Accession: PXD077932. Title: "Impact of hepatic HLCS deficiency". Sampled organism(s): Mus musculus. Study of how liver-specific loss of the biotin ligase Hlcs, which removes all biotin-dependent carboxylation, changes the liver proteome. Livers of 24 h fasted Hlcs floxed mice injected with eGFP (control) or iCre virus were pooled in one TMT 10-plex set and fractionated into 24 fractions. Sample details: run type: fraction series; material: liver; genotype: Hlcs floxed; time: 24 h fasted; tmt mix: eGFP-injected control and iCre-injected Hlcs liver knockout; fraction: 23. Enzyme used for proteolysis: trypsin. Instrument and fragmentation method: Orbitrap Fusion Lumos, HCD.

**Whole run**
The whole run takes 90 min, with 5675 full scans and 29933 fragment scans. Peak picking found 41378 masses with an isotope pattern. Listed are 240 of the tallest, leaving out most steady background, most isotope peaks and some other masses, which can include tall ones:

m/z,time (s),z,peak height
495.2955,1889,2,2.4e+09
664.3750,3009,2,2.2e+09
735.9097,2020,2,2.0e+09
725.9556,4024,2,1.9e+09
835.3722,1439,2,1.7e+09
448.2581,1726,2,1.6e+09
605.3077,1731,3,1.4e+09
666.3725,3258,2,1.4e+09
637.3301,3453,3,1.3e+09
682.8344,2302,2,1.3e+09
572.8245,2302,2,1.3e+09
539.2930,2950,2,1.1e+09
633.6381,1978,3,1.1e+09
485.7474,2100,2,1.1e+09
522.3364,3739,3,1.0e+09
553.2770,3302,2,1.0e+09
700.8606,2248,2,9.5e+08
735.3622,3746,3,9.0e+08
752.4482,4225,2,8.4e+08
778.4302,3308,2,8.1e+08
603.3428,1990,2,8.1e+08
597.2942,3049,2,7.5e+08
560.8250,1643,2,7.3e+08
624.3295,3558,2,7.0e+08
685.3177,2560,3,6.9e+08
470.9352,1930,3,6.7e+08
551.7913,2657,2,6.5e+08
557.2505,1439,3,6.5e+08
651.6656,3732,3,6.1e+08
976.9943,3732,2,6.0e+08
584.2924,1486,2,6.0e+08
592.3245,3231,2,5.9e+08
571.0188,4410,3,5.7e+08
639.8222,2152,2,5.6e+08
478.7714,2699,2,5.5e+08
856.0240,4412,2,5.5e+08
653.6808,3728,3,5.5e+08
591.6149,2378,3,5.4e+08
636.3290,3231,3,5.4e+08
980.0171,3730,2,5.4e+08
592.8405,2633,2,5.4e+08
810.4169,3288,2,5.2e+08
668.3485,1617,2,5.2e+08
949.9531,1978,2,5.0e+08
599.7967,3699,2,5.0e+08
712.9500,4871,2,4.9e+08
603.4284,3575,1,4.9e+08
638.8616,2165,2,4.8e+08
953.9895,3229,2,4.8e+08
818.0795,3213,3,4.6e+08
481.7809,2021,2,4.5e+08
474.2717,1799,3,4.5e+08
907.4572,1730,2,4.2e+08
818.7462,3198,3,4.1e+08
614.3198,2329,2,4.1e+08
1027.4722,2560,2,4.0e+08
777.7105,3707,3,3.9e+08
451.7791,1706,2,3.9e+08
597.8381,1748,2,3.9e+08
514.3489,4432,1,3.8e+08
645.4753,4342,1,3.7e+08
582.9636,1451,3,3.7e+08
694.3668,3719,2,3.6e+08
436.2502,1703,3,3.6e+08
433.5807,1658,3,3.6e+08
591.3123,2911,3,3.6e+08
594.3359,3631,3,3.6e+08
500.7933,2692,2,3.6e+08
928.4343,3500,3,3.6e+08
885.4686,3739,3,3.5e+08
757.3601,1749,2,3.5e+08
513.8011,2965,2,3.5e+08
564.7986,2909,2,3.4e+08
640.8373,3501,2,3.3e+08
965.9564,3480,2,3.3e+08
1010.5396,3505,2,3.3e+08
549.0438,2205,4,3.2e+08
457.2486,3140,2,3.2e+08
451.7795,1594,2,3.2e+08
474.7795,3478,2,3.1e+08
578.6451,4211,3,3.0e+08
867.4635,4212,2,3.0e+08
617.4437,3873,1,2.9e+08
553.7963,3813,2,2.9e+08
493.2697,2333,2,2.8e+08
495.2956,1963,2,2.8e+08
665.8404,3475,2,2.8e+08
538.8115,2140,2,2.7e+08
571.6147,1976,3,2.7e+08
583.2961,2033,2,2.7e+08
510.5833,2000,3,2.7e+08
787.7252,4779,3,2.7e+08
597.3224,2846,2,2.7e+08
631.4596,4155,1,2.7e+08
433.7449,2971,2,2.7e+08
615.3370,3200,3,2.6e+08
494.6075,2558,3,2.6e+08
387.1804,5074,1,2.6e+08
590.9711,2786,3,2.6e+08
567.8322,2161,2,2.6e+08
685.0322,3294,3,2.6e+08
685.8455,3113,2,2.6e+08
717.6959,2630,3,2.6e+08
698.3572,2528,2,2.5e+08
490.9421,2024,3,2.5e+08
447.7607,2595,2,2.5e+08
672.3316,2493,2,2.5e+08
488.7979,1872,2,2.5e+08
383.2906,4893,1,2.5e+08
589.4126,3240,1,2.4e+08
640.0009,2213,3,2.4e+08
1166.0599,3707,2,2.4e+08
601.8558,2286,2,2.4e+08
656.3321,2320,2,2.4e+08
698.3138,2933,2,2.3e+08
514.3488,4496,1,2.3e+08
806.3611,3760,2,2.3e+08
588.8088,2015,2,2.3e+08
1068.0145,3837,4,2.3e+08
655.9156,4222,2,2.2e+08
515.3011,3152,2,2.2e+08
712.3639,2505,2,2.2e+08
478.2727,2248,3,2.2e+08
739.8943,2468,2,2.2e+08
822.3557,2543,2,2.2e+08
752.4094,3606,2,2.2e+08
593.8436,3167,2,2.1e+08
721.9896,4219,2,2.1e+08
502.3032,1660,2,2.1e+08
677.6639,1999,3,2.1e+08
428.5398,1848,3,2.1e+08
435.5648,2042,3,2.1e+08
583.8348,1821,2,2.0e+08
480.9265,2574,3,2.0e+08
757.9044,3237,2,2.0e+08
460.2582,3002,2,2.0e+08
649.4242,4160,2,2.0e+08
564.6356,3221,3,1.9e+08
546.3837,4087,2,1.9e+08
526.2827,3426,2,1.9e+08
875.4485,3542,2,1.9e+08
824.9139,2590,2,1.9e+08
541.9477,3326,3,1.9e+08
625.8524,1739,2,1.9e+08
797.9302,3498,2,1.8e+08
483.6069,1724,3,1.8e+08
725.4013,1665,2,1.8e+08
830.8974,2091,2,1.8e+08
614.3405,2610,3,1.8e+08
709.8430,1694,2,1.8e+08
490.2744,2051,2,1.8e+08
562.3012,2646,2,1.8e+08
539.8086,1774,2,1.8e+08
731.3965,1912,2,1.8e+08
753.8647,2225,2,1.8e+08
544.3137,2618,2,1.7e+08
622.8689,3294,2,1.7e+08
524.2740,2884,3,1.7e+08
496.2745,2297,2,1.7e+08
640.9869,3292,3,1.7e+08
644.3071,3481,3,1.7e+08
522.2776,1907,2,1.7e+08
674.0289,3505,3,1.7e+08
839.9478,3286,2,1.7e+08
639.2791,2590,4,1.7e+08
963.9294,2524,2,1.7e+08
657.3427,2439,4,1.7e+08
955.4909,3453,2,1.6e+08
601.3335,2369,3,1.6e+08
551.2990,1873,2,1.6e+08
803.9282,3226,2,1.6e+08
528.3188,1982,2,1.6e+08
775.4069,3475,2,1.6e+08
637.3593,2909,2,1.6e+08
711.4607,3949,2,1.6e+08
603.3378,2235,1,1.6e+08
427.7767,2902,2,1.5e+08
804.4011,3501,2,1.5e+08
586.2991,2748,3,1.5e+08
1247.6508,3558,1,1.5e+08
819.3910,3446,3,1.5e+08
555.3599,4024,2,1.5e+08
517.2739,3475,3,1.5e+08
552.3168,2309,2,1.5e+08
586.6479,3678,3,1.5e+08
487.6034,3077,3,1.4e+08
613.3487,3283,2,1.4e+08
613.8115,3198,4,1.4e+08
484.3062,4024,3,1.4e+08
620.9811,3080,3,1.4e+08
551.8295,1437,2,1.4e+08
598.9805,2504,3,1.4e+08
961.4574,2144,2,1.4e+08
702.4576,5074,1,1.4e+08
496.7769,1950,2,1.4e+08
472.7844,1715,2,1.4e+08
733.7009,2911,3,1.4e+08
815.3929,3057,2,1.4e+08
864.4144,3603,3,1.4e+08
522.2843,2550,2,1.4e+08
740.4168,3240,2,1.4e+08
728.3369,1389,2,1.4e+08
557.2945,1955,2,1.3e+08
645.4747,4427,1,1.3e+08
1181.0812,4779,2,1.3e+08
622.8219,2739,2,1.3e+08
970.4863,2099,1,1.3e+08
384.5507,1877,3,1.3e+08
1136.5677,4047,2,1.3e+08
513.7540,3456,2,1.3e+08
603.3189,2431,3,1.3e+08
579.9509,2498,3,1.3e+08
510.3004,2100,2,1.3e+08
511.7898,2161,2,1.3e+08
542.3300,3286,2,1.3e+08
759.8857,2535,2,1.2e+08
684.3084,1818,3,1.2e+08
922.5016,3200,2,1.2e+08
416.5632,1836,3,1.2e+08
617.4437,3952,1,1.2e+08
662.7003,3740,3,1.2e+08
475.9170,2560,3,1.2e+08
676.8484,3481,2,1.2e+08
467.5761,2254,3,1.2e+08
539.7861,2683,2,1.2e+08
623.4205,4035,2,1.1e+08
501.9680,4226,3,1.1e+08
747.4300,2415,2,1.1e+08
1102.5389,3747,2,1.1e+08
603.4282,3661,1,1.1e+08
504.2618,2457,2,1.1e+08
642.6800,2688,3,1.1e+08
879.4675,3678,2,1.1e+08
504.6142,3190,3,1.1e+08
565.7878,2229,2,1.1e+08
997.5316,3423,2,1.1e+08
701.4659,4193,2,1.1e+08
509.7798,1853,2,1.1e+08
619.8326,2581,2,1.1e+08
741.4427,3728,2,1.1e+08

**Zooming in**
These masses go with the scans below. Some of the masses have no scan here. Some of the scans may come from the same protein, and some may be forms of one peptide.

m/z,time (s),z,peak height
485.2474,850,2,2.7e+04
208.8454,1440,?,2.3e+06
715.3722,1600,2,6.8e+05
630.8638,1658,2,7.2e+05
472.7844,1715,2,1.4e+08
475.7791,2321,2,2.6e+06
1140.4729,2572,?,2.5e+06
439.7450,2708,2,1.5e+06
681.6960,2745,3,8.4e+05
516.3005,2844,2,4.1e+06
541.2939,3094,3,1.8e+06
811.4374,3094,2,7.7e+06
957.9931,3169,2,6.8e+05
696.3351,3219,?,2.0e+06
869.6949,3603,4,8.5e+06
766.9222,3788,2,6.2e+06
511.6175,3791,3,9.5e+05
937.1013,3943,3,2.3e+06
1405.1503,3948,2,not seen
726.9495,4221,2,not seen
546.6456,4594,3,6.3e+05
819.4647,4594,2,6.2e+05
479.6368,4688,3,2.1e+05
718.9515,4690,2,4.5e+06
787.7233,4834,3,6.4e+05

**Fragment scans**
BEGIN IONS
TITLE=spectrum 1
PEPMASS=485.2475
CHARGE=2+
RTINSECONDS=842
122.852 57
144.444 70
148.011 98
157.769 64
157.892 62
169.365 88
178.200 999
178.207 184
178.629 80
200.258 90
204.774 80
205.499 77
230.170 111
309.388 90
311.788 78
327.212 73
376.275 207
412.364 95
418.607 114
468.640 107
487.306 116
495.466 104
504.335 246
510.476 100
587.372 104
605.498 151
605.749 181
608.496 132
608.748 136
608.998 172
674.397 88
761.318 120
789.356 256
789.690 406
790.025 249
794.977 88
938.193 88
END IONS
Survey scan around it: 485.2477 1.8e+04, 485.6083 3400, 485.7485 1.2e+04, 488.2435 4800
Proposed peptide: no reliable match

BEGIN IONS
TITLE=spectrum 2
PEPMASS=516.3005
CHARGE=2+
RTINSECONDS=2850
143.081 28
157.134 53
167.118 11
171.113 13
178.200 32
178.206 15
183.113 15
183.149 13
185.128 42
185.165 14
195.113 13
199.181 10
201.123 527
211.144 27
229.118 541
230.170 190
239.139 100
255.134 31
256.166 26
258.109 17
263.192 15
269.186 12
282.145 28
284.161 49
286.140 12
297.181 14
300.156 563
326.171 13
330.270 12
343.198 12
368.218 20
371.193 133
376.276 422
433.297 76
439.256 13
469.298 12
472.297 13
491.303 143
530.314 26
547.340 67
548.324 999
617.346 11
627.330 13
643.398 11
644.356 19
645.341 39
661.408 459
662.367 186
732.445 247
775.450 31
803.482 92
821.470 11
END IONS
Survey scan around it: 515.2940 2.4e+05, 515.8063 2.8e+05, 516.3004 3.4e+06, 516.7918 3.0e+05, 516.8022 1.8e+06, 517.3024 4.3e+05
Proposed peptide: [Acetyl]-TLNPSTK[TMT6plex]
Reliability: low, 40%
Alternative assignments: something else (low, 60%)
Explained peaks: whole tag at 230.17; b2-H2O at 239.14; int. PST at 286.14; a3 at 343.20; b3 at 371.19; y1 at 376.28; y4-H2O at 643.40; y4 at 661.41; y5 at 775.45

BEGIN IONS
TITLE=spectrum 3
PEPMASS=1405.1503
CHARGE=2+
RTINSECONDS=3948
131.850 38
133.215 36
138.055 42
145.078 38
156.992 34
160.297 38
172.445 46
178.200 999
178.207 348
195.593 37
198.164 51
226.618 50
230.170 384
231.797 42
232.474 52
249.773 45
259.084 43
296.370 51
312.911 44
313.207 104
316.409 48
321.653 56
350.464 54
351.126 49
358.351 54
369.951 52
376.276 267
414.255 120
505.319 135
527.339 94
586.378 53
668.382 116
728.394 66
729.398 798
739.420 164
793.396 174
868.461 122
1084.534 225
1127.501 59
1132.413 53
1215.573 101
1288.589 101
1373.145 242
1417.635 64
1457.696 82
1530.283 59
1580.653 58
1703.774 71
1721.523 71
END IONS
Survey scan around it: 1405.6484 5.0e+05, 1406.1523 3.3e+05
Proposed peptide: [TMT6plex]-M[Oxidation]TLSDPSEMDELMSEEAYEK[TMT6plex]
Reliability: very high, 99%
Explained peaks: whole tag at 230.17; y1 at 376.28; b2-CH4SO at 414.26; y2 at 505.32; b3-CH4SO at 527.34; y3 at 668.38; b5-CH4SO at 729.40; y4 at 739.42; b5 at 793.40; y5 at 868.46; y7 at 1084.53; y8 at 1215.57; b10-CH4SO at 1288.59; prec-CH4SO^2 at 1373.15; b11-CH4SO at 1417.64; y10 at 1457.70; y12 at 1703.77

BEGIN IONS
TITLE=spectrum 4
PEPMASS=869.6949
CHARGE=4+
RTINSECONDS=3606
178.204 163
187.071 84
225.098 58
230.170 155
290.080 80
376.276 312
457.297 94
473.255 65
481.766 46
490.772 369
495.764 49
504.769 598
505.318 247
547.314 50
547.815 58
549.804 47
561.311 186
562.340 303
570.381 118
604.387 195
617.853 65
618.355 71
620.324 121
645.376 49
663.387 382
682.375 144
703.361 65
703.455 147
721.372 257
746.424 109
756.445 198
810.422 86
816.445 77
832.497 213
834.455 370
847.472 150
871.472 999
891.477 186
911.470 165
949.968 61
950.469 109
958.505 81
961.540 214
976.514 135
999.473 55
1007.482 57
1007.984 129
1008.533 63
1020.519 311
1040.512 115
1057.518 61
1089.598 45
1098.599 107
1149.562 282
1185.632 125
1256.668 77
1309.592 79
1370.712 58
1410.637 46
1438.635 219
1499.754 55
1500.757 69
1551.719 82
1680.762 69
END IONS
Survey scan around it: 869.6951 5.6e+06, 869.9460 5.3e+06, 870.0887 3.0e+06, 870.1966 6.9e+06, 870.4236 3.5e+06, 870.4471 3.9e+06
Proposed peptide: [TMT6plex]-AGVLADDHLIEVN[Deamidated]GENVENASHEEVVEK[TMT6plex]
Reliability: high, 95%
Alternative assignments: [TMT6plex]-AGVLADDHLIEVNGEN[Deamidated]VENASHEEVVEK[TMT6plex] (very low, 5%)
Explained peaks, assuming the first: int. AD at 187.07; int. SH at 225.10; whole tag at 230.17; y1 at 376.28; b3 at 457.30; b8-H2O^2 at 495.76; b8^2 at 504.77; y2 at 505.32; y7^2 at 549.80; b9^2 at 561.31; b4 at 570.38; y3 at 604.39; b10^2 at 617.85; b10^2 isotope at 618.36; y9-NH3^2 at 620.32; b11^2 at 682.38; y4 at 703.46; b6 at 756.45; y5 at 832.50; b7 at 871.47; y15^2 at 949.97; y15^2 isotope at 950.47; y6 at 961.54; y16^2 at 1007.48; y16^2 isotope at 1007.98; b8 at 1008.53; y7 at 1098.60; y8 at 1185.63; y9 at 1256.67; y10 at 1370.71; y11 at 1499.75; y11 isotope at 1500.76

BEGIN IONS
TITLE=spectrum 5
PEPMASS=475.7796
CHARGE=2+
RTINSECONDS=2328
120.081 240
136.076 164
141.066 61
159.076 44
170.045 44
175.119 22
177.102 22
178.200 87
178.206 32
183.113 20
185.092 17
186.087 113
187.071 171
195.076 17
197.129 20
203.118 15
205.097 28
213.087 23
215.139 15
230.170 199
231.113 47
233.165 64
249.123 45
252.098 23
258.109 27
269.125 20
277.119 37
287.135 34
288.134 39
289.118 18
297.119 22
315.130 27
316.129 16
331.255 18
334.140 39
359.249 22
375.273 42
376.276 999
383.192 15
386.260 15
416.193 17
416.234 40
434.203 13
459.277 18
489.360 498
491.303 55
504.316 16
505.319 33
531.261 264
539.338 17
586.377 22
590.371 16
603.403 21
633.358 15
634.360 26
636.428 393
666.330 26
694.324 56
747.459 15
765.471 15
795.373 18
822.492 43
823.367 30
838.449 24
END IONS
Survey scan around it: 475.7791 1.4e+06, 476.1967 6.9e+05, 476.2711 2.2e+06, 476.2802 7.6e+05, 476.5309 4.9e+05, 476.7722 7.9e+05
Proposed peptide: GAGEFIK[TMT6plex]
Reliability: very high, 98%
Explained peaks: imm(F) at 120.08; int. GE-CO at 159.08; b3 at 186.09; int. GE at 187.07; whole tag at 230.17; int. EF-CO at 249.12; int. AGE at 258.11; int. EF at 277.12; a4 at 287.14; b4-H2O at 297.12; b4 at 315.13; int. GEF-H2O at 316.13; int. GEF at 334.14; y1-NH3 at 359.25; y1 at 376.28; y2 at 489.36; y3 at 636.43; y4-H2O at 747.46; y4 at 765.47; y5 at 822.49

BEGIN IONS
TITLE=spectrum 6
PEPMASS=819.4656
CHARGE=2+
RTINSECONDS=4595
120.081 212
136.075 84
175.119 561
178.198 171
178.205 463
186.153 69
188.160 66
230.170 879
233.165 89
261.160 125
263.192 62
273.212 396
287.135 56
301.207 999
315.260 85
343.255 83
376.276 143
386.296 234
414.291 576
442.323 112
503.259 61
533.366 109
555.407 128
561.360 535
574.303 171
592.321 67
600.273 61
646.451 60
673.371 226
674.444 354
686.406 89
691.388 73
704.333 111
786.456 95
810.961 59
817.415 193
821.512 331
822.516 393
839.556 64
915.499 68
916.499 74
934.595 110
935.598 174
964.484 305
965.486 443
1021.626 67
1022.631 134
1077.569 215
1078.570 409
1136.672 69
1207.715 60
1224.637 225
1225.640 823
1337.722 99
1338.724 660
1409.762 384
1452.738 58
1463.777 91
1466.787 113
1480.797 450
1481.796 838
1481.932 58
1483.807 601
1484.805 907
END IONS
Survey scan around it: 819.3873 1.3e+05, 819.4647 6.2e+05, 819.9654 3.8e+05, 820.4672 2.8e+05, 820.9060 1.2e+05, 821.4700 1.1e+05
Proposed peptide: [TMT6plex]-AIFIFLSNAGAER
Reliability: very high, 99%
Explained peaks: imm(F) at 120.08; y1 at 175.12; whole tag at 230.17; a1 at 273.21; y2-NH3 at 287.14; b1 at 301.21; a2 at 386.30; b2 at 414.29; y5 at 503.26; a3 at 533.37; b3 at 561.36; y6-NH3 at 600.27; a4 at 646.45; b4 at 674.44; y7 at 704.33; y8 at 817.42; b5 at 821.51; b6 at 934.60; y9 at 964.48; b7 at 1021.63; y10 at 1077.57; y11 at 1224.64; y12 at 1337.72

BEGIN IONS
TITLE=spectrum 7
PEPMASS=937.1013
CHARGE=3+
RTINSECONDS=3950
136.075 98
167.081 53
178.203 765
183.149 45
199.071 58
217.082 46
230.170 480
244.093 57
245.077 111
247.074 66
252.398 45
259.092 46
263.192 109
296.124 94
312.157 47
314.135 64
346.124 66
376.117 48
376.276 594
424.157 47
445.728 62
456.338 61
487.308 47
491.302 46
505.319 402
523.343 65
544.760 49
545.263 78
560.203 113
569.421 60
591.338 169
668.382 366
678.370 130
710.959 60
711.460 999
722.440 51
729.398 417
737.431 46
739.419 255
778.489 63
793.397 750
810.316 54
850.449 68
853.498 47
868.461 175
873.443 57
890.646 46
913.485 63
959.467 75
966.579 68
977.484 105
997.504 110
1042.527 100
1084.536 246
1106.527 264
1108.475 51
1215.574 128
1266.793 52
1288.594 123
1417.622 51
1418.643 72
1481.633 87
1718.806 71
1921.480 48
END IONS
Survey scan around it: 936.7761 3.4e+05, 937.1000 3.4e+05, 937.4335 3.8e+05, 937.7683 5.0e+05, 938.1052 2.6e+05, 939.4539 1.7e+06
Same neutral mass as scan 3, in a different charge state and at about the same time. Shared peaks include that scan's b5, y1, y2, y3, y4, y5, y7 and y8.
Proposed peptide: [TMT6plex]-M[Oxidation]TLSDPSEMDELMSEEAYEK[TMT6plex]
Reliability: very high, 99%
Explained peaks: imm(Y) at 136.08; int. SE-H2O at 199.07; int. SE at 217.08; whole tag at 230.17; int. DE at 245.08; int. MD at 247.07; int. EE at 259.09; int. PSE-H2O at 296.12; int. PSE at 314.14; int. SEE at 346.12; int. EMD at 376.12; y1 at 376.28; y2-H2O at 487.31; y2 at 505.32; int. PSEMD at 560.20; b3 at 591.34; y3 at 668.38; b4 at 678.37; b5-CH4SO at 729.40; y4 at 739.42; b5 at 793.40; y5-H2O at 850.45; y5 at 868.46; b7-CH4SO at 913.49; b7-H2O at 959.47; b7 at 977.48; y6 at 997.50; b8-CH4SO at 1042.53; y7 at 1084.54; b8 at 1106.53; y8 at 1215.57; b10-CH4SO at 1288.59; b11 at 1481.63

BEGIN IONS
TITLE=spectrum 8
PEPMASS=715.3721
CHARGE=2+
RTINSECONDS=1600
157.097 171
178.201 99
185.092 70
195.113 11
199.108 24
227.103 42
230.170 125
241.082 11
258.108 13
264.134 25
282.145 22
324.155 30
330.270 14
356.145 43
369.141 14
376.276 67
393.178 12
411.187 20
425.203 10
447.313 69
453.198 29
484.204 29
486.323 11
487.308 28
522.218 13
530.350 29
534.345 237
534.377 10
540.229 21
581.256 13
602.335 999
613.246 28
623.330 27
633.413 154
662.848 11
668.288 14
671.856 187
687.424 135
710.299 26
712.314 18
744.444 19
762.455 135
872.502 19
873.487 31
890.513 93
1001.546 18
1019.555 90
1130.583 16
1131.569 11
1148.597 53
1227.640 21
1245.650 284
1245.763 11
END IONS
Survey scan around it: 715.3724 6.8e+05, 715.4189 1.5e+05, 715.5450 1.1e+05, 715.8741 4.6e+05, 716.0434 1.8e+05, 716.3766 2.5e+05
Proposed peptide: SPPEEQEVSAK[TMT6plex]
Reliability: very high, 99%
Explained peaks: a2 at 157.10; b2 at 185.09; int. PP at 195.11; int. PE-CO at 199.11; int. PE at 227.10; whole tag at 230.17; int. EQ at 258.11; b3-H2O at 264.13; b3 at 282.15; int. PPE at 324.16; int. PEE at 356.15; y1 at 376.28; b4-H2O at 393.18; b4 at 411.19; y2 at 447.31; int. PPEE at 453.20; int. PEEQ at 484.20; b5-H2O at 522.22; y3 at 534.35; b5 at 540.23; int. PPEEQ at 581.26; int. PEEQE at 613.25; y9^2 at 623.33; y4 at 633.41; y10-H2O^2 at 662.85; b6 at 668.29; y10^2 at 671.86; int. PPEEQE at 710.30; int. PEEQEV at 712.31; y5-H2O at 744.44; y5 at 762.46; y6-H2O at 872.50; y6-NH3 at 873.49; y6 at 890.51; y7-H2O at 1001.55; y7 at 1019.56; y8-H2O at 1130.58; y8-NH3 at 1131.57; y8 at 1148.60; y9-H2O at 1227.64; y9 at 1245.65

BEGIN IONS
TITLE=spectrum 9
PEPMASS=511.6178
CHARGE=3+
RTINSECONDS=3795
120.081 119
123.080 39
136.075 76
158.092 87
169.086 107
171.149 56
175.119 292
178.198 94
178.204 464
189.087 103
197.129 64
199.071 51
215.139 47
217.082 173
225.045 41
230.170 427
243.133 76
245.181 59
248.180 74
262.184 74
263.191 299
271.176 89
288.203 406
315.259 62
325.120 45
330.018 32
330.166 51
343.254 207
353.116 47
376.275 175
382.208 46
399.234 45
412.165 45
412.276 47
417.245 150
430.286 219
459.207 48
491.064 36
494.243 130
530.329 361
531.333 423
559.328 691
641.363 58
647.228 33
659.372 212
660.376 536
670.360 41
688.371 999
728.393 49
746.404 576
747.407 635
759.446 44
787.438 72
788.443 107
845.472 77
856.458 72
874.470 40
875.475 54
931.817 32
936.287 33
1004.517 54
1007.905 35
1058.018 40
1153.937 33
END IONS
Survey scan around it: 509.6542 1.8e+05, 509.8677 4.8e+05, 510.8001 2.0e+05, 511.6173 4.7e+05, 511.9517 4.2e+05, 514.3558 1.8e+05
Proposed peptide: [TMT6plex]-LSEEVSELELR
Reliability: very high, 99%
Explained peaks: y1-NH3 at 158.09; y1 at 175.12; int. SE-CO at 189.09; int. SE-H2O at 199.07; int. EL-CO at 215.14; int. SE at 217.08; whole tag at 230.17; int. EL at 243.13; y2-NH3 at 271.18; y2 at 288.20; a1 at 315.26; int. SEL at 330.17; b1 at 343.25; y3-H2O at 399.23; b2-H2O at 412.28; y3 at 417.25; b2 at 430.29; int. SELE at 459.21; y4 at 530.33; a3 at 531.33; b3 at 559.33; y5-H2O at 641.36; y5 at 659.37; a4 at 660.38; b4-H2O at 670.36; b4 at 688.37; y6-H2O at 728.39; y6 at 746.40; a5 at 759.45; b5 at 787.44; y7 at 845.47; b6-H2O at 856.46; b6 at 874.47

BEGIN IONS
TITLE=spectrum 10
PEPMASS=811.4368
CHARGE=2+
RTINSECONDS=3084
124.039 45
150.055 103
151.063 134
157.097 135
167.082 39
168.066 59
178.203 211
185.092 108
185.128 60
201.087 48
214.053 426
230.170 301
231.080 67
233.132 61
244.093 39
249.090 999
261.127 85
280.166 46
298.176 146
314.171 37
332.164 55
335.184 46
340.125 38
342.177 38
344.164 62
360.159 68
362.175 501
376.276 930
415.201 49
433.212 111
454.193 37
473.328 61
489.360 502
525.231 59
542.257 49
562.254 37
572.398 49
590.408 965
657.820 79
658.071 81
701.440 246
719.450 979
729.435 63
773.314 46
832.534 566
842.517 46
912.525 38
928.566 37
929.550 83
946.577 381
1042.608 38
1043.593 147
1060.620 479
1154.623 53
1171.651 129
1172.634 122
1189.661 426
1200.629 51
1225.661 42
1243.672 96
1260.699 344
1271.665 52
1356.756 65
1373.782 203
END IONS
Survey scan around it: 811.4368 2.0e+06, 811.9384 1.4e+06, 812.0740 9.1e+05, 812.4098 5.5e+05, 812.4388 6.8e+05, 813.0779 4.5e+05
Proposed peptide: TM[Oxidation]LAENNLETLK[TMT6plex]
Reliability: very high, 99%
Explained peaks: b2-CH4SO at 185.09; int. LA at 185.13; int. AE at 201.09; whole tag at 230.17; b2-H2O at 231.08; int. M[Oxidation]L-CO at 233.13; int. EN at 244.09; b2 at 249.09; int. M[Oxidation]L at 261.13; b3-CH4SO at 298.18; int. LAE at 314.17; int. M[Oxidation]LA at 332.16; int. NNL at 342.18; b3-H2O at 344.16; b3 at 362.18; y1 at 376.28; b4-H2O at 415.20; b4 at 433.21; y2 at 489.36; b5 at 562.25; y3-H2O at 572.40; y3 at 590.41; y4-H2O at 701.44; y4 at 719.45; b7-NH3 at 773.31; y5 at 832.53; y6-H2O at 928.57; y6-NH3 at 929.55; y6 at 946.58; y7-H2O at 1042.61; y7-NH3 at 1043.59; y7 at 1060.62; y8-H2O at 1171.65; y8-NH3 at 1172.63; y8 at 1189.66; y9-NH3 at 1243.67; y9 at 1260.70; y10-NH3 at 1356.76; y10 at 1373.78

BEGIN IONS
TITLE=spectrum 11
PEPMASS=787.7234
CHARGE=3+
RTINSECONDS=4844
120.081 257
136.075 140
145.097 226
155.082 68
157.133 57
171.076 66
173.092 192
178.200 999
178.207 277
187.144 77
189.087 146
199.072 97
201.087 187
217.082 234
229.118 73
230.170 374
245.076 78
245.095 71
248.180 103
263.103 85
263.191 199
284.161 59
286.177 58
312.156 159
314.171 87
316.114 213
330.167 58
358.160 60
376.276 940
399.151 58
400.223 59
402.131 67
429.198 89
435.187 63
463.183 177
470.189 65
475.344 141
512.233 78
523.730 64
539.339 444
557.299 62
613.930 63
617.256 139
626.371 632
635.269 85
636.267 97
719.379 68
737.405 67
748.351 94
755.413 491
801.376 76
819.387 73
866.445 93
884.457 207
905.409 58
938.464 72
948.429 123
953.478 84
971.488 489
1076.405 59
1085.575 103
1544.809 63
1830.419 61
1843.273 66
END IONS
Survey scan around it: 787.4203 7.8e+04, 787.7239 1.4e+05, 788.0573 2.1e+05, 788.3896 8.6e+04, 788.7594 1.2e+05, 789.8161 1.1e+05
Proposed peptide: TAFDEAIAELDTLSEESYK[TMT6plex]
Reliability: very high, 99%
Explained peaks: imm(F) at 120.08; imm(Y) at 136.08; a2 at 145.10; b2-H2O at 155.08; b2 at 173.09; int. DT-CO at 189.09; int. DT-H2O at 199.07; int. EA at 201.09; int. DT at 217.08; int. LD at 229.12; whole tag at 230.17; int. DE at 245.08; int. FD at 263.10; int. LDT-H2O at 312.16; int. EAI at 314.17; int. DEA at 316.11; int. LDT at 330.17; int. ELD at 358.16; y1 at 376.28; int. DEAI at 429.20; b4 at 435.19; int. AFDE at 463.18; y2 at 539.34; b6-H2O at 617.26; y3 at 626.37; b6 at 635.27; y4-H2O at 737.41; b7 at 748.35; y4 at 755.41; b8-H2O at 801.38; b8 at 819.39; y5-H2O at 866.45; y5 at 884.46; b9 at 948.43; y6-H2O at 953.48; y6 at 971.49

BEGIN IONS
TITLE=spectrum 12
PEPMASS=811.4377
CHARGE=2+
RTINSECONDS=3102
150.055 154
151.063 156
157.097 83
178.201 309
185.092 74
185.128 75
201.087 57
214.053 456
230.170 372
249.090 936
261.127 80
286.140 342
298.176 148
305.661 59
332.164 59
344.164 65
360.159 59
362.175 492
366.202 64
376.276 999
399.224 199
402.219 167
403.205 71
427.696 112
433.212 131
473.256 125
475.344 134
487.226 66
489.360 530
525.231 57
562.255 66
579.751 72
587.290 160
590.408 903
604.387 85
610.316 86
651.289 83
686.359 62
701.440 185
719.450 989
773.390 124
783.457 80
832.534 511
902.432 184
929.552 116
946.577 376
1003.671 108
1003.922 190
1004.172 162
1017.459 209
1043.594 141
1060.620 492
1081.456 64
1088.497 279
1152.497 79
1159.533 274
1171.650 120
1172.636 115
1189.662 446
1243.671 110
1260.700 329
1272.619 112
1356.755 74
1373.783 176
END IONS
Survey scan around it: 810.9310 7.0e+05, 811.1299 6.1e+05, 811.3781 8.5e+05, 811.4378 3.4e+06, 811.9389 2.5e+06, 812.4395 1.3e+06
The same precursor as scan 10 and at about the same time. The peaks in common include that scan's y3, y4, y5, y6, y7, y8, y9 and y10.
Proposed peptide: TM[Oxidation]LAENNLETLK[TMT6plex]
Reliability: very high, 99%
Explained peaks: b2-CH4SO at 185.09; int. LA at 185.13; int. AE at 201.09; whole tag at 230.17; b2 at 249.09; int. M[Oxidation]L at 261.13; b3-CH4SO at 298.18; int. M[Oxidation]LA at 332.16; b3-H2O at 344.16; b3 at 362.18; y1 at 376.28; b4 at 433.21; y2 at 489.36; b5 at 562.26; y3 at 590.41; y4-H2O at 701.44; y4 at 719.45; y5 at 832.53; y6-NH3 at 929.55; y6 at 946.58; y7-NH3 at 1043.59; y7 at 1060.62; y8-H2O at 1171.65; y8-NH3 at 1172.64; y8 at 1189.66; y9-NH3 at 1243.67; y9 at 1260.70; y10-NH3 at 1356.76; y10 at 1373.78

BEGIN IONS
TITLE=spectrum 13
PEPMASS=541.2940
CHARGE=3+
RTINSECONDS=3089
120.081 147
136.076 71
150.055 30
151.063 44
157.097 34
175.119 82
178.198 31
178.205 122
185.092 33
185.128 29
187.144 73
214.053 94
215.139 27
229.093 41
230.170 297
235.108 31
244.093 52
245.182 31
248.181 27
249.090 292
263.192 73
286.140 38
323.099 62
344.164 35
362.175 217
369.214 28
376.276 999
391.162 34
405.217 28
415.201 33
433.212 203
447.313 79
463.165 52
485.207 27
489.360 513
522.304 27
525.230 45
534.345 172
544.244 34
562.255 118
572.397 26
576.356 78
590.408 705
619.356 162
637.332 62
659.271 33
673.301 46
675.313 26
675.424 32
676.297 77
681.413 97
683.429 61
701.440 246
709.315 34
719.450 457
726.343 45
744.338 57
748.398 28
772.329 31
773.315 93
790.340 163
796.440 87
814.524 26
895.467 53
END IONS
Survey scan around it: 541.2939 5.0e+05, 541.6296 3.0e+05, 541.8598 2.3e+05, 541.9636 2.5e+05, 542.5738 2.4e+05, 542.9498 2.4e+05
Same neutral mass as scan 12, in a different charge state and at about the same time. Recurring here: that scan's b2, b3, b4, b5, y1, y2, y3 and y4.
Proposed peptide: TM[Oxidation]LAENNLETLK[TMT6plex]
Reliability: very high, 99%
Explained peaks: b2-CH4SO at 185.09; int. LA at 185.13; int. TL-CO at 187.14; int. TL at 215.14; int. NN at 229.09; whole tag at 230.17; int. EN at 244.09; y2^2 at 245.18; b2 at 249.09; b3-H2O at 344.16; b3 at 362.18; b4-CH4SO at 369.21; y1 at 376.28; a4 at 405.22; b4-H2O at 415.20; b4 at 433.21; y2 at 489.36; y7-NH3^2 at 522.30; b5-H2O at 544.24; b5 at 562.26; y3-H2O at 572.40; y3 at 590.41; b6-NH3 at 659.27; b6 at 676.30; y4-H2O at 701.44; y4 at 719.45; b7-CH4SO at 726.34; b7-H2O at 772.33; b7-NH3 at 773.32; b7 at 790.34; y5-H2O at 814.52

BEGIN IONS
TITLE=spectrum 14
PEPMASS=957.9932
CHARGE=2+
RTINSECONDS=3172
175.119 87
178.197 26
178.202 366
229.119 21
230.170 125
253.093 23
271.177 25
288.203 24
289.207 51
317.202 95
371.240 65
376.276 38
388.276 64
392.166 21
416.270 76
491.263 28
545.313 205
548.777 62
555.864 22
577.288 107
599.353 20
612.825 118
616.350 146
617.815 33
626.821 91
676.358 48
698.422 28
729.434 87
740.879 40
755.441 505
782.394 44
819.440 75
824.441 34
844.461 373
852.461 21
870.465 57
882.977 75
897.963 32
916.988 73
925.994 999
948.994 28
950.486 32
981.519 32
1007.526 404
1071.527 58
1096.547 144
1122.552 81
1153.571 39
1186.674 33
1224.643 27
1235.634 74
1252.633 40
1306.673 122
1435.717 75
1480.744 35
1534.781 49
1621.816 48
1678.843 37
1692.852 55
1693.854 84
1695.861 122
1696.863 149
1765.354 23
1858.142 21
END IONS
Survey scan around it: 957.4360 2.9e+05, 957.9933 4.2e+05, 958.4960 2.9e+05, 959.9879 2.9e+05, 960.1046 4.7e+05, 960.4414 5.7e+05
Proposed peptide: [TMT6plex]-SVEALDHDGVVEM[Oxidation]IR
Reliability: very high, 99%
Explained peaks: y1 at 175.12; whole tag at 230.17; y2-NH3 at 271.18; y2 at 288.20; a1 at 289.21; b1 at 317.20; y3-CH4SO at 371.24; a2 at 388.28; b2 at 416.27; b7^2 at 491.26; b3 at 545.31; b8^2 at 548.78; b9^2 at 577.29; y5-CH4SO at 599.35; b4 at 616.35; b10-H2O^2 at 617.82; b10^2 at 626.82; b11^2 at 676.36; y6-CH4SO at 698.42; b5 at 729.43; b12^2 at 740.88; y7-CH4SO at 755.44; y7 at 819.44; b6 at 844.46; y8-CH4SO at 870.47; prec-CH4SO^2 at 925.99; prec-H2O^2 at 948.99; b7 at 981.52; y9-CH4SO at 1007.53; y9 at 1071.53; b8 at 1096.55; y10-CH4SO at 1122.55; b9 at 1153.57; a10 at 1224.64; y11-CH4SO at 1235.63; b10 at 1252.63; y12-CH4SO at 1306.67; y13-CH4SO at 1435.72; b12 at 1480.74; y14-CH4SO at 1534.78

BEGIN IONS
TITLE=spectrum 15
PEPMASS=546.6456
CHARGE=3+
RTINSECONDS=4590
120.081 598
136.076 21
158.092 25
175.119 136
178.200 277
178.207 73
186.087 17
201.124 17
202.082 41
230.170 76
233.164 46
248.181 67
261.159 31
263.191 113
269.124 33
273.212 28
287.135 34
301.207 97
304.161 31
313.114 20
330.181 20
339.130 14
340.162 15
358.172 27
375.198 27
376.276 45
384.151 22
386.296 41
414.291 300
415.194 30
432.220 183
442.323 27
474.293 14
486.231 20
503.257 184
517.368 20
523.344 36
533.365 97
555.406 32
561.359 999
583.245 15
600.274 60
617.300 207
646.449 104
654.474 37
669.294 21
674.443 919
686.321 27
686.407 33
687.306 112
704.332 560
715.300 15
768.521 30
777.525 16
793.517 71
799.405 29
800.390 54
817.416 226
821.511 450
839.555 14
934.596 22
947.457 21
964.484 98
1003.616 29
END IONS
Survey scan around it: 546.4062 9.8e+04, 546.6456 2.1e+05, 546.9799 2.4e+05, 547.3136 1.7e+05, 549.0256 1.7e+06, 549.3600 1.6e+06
The same neutral mass as scan 6, in a different charge state and at about the same time. Shared peaks include that scan's b4, b5, b6, y1, y5, y7, y8 and y9.
Proposed peptide: [TMT6plex]-AIFIFLSNAGAER
Reliability: very high, 99%
Explained peaks: imm(F) at 120.08; y1-NH3 at 158.09; y1 at 175.12; int. NA at 186.09; int. LS at 201.12; int. SN at 202.08; whole tag at 230.17; int. IF-CO at 233.16; int. IF at 261.16; a1 at 273.21; y2-NH3 at 287.14; b1 at 301.21; y2 at 304.16; y3-NH3 at 358.17; y3 at 375.20; a2 at 386.30; b2 at 414.29; y4-NH3 at 415.19; y4 at 432.22; y5-NH3 at 486.23; y5 at 503.26; a3 at 533.37; b3 at 561.36; y6-NH3 at 600.27; y6 at 617.30; a4 at 646.45; b4 at 674.44; y7-H2O at 686.32; y7-NH3 at 687.31; y7 at 704.33; a5 at 793.52; y8-H2O at 799.41; y8-NH3 at 800.39; y8 at 817.42; b5 at 821.51; b6 at 934.60; y9-NH3 at 947.46; y9 at 964.48; b7-H2O at 1003.62

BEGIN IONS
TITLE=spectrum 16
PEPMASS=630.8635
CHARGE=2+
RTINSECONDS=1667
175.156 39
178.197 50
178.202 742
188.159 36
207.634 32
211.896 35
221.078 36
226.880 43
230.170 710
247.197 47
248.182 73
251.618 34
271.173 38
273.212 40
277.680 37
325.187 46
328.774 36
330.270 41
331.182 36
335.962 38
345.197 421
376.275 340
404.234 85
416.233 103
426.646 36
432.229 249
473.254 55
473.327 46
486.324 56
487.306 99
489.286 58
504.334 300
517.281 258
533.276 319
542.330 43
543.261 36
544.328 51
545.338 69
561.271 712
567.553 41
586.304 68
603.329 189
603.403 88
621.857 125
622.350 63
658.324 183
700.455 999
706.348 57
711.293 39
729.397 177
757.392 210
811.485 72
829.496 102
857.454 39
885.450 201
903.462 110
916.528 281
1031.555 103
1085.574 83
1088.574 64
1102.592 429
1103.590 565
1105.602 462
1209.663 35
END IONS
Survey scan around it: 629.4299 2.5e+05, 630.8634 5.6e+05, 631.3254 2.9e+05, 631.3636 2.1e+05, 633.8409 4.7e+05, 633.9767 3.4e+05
Proposed peptide: [TMT6plex]-DSEPVQK[TMT6plex]
Reliability: very high, 99%
Explained peaks: whole tag at 230.17; int. PVQ at 325.19; b1 at 345.20; y1 at 376.28; a2 at 404.23; b2 at 432.23; y2-H2O at 486.32; y2-NH3 at 487.31; y2 at 504.33; a3 at 533.28; b3-H2O at 543.26; b3 at 561.27; y3 at 603.40; prec-H2O^2 at 621.86; prec-NH3^2 at 622.35; b4 at 658.32; y4 at 700.46; a5 at 729.40; b5 at 757.39; y5-H2O at 811.49; y5 at 829.50; a6 at 857.45; b6 at 885.45; y6 at 916.53

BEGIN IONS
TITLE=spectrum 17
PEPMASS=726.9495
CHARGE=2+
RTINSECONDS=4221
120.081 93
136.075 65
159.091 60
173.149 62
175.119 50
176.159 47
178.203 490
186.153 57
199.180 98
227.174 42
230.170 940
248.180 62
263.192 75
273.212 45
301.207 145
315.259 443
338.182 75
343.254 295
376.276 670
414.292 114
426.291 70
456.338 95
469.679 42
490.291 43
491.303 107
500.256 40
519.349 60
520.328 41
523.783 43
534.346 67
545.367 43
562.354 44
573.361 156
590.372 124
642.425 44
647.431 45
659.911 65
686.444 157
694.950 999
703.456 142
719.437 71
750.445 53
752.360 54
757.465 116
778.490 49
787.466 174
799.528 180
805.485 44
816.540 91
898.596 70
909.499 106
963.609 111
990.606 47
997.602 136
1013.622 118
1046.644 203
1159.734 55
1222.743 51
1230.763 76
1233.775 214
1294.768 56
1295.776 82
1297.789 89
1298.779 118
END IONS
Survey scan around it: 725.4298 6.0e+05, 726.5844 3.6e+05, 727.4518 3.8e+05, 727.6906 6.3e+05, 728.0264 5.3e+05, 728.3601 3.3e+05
Proposed peptide: [TMT6plex]-IM[Oxidation]FLLVDK[TMT6plex]
Reliability: very high, 99%
Explained peaks: imm(F) at 120.08; whole tag at 230.17; a1 at 315.26; b1 at 343.25; y1 at 376.28; b2-CH4SO at 426.29; b2 at 490.29; y2 at 491.30; b3-CH4SO at 573.36; y3 at 590.37; b4-CH4SO at 686.44; prec-CH4SO^2 at 694.95; y4 at 703.46; b4 at 750.45; b5-CH4SO at 799.53; y5 at 816.54; b6-CH4SO at 898.60; y6 at 963.61; b7-CH4SO at 1013.62; y7-CH4SO at 1046.64

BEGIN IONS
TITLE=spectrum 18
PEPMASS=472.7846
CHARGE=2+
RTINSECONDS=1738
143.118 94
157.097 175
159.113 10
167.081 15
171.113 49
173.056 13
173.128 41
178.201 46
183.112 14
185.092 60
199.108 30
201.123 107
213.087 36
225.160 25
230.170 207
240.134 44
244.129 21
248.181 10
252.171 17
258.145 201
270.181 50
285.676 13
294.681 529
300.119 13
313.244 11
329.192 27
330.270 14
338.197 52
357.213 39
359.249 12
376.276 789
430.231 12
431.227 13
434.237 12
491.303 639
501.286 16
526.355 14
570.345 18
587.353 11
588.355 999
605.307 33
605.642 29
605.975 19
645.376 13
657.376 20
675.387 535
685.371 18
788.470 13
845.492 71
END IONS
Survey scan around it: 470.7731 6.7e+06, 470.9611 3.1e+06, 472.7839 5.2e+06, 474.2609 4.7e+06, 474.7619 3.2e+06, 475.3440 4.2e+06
Proposed peptide: VGISPDK[TMT6plex]
Reliability: very high, 99%
Explained peaks: int. GI-CO at 143.12; b2 at 157.10; int. SP-H2O at 167.08; int. GI at 171.11; int. IS-CO at 173.13; int. IS-H2O at 183.11; int. SP at 185.09; int. IS at 201.12; int. PD at 213.09; whole tag at 230.17; int. GIS-H2O at 240.13; b3-H2O at 252.17; int. GIS at 258.15; b3 at 270.18; int. SPD at 300.12; y4-H2O^2 at 329.19; y4^2 at 338.20; b4 at 357.21; y1-NH3 at 359.25; y1 at 376.28; y2 at 491.30; y3-H2O at 570.35; y3 at 588.36; y4-H2O at 657.38; y4 at 675.39; y5 at 788.47; y6 at 845.49

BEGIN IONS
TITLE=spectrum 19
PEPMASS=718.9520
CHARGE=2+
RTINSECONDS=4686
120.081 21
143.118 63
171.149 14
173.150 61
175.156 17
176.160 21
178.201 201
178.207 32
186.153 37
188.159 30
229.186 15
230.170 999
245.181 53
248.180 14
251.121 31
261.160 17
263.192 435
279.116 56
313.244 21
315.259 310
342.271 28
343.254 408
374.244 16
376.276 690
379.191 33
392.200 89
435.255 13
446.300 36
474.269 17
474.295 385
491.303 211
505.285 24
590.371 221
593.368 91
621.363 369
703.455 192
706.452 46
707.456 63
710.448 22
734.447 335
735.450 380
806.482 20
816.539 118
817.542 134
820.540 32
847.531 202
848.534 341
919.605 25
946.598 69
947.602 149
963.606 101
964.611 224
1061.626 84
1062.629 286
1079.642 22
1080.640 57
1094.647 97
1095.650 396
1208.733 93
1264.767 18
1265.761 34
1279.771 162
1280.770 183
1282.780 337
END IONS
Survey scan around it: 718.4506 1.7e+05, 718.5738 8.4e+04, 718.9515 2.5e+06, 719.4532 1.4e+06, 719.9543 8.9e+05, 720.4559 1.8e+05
Against scan 17, the neutral mass is about 15.99 Da lighter. The peaks in common include that scan's b1, y1, y2, y3, y4, y5 and y6. Shifted by that mass: scan 17's b2 to 474.30, b4 to 734.45.
Proposed peptide: [TMT6plex]-IMFLLVDK[TMT6plex]
Reliability: very high, 99%
Explained peaks: imm(F) at 120.08; whole tag at 230.17; int. MF-CO at 251.12; int. FL at 261.16; int. MF at 279.12; a1 at 315.26; b1 at 343.25; int. FLL at 374.24; y1 at 376.28; int. MFL at 392.20; a2 at 446.30; b2 at 474.30; y2 at 491.30; int. MFLL at 505.29; y3 at 590.37; a3 at 593.37; b3 at 621.36; y4 at 703.46; a4 at 706.45; b4 at 734.45; y5 at 816.54; b5 at 847.53; b6 at 946.60; y6 at 963.61; b7 at 1061.63; y7 at 1094.65

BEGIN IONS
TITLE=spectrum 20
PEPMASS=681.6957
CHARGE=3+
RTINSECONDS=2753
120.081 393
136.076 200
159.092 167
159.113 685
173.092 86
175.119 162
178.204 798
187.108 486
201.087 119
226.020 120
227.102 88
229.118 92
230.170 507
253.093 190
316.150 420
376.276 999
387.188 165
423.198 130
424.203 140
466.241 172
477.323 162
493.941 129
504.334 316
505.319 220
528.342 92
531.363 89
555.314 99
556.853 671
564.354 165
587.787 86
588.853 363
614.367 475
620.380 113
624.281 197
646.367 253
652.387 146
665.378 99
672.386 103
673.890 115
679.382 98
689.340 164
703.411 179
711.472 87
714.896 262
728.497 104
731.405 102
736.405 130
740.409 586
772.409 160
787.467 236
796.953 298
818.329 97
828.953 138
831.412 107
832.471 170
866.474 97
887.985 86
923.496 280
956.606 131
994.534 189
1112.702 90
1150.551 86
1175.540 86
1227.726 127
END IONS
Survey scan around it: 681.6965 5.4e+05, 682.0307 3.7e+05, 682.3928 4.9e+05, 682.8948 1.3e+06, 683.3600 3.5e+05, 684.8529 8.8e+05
Proposed peptide: SVEALDHDGVVEM[Oxidation]IRK[TMT6plex]
Reliability: very high, 99%
Explained peaks: a2 at 159.11; b2 at 187.11; whole tag at 230.17; b3 at 316.15; y1 at 376.28; b4 at 387.19; y8-CH4SO^2 at 556.85; y8^2 at 588.85; y9-CH4SO^2 at 614.37; y9^2 at 646.37; y10^2 at 714.90; y4-CH4SO at 728.50; y11-CH4SO^2 at 740.41; y11^2 at 772.41; y12-CH4SO^2 at 796.95; y12^2 at 828.95; y6-CH4SO at 956.61; y8-CH4SO at 1112.70; y9-CH4SO at 1227.73

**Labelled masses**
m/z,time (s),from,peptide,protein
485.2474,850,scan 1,unknown,-
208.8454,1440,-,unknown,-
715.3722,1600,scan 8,SPPEEQEVSAK[TMT6plex],Pnpla8
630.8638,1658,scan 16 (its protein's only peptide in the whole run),[TMT6plex]-DSEPVQK[TMT6plex],G3bp1 (rests on one peptide)
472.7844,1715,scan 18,VGISPDK[TMT6plex],Gars1
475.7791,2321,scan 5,GAGEFIK[TMT6plex],Clcc1
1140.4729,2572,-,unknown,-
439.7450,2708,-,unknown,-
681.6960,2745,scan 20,SVEALDHDGVVEM[Oxidation]IRK[TMT6plex],Pdzk1
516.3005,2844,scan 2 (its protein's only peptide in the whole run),[Acetyl]-TLNPSTK[TMT6plex] (only a guess),"Baz1b, if the peptide is right (rests on one peptide)"
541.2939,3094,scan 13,TM[Oxidation]LAENNLETLK[TMT6plex],Casp8
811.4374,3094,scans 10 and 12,TM[Oxidation]LAENNLETLK[TMT6plex],Casp8
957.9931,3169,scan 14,[TMT6plex]-SVEALDHDGVVEM[Oxidation]IR,Pdzk1
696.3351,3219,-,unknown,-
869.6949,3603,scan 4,[TMT6plex]-AGVLADDHLIEVN[Deamidated]GENVENASHEEVVEK[TMT6plex] (site uncertain),Pdzk1
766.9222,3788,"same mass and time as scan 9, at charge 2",[TMT6plex]-LSEEVSELELR,Casp8
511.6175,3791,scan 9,[TMT6plex]-LSEEVSELELR,Casp8
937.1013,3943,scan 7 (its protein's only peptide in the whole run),[TMT6plex]-M[Oxidation]TLSDPSEMDELMSEEAYEK[TMT6plex],Gcsh (rests on one peptide)
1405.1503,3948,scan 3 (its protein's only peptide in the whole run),[TMT6plex]-M[Oxidation]TLSDPSEMDELMSEEAYEK[TMT6plex],Gcsh (rests on one peptide)
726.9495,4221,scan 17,[TMT6plex]-IM[Oxidation]FLLVDK[TMT6plex],Pdzk1
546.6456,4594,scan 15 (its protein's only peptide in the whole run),[TMT6plex]-AIFIFLSNAGAER,Tor1a (rests on one peptide)
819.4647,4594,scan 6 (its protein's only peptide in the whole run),[TMT6plex]-AIFIFLSNAGAER,Tor1a (rests on one peptide)
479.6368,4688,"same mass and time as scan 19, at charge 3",[TMT6plex]-IMFLLVDK[TMT6plex],Pdzk1
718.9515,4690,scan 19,[TMT6plex]-IMFLLVDK[TMT6plex],Pdzk1
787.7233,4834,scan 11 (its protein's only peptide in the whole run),TAFDEAIAELDTLSEESYK[TMT6plex],Ywhaz (rests on one peptide)

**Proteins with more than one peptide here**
- Scans 4, 14, 17, 19 and 20: 4 peptides of Na(+)/H(+) exchange regulatory cofactor NHE-RF3 (Pdzk1, Q9JIL4). These scans cover residues 172-199, 207-214 and 295-310 of its 519 residues.
- Scans 9, 10, 12 and 13: 2 peptides of Caspase-8 (Casp8, O89110). These scans cover residues 108-118 and 150-161 of its 480 residues.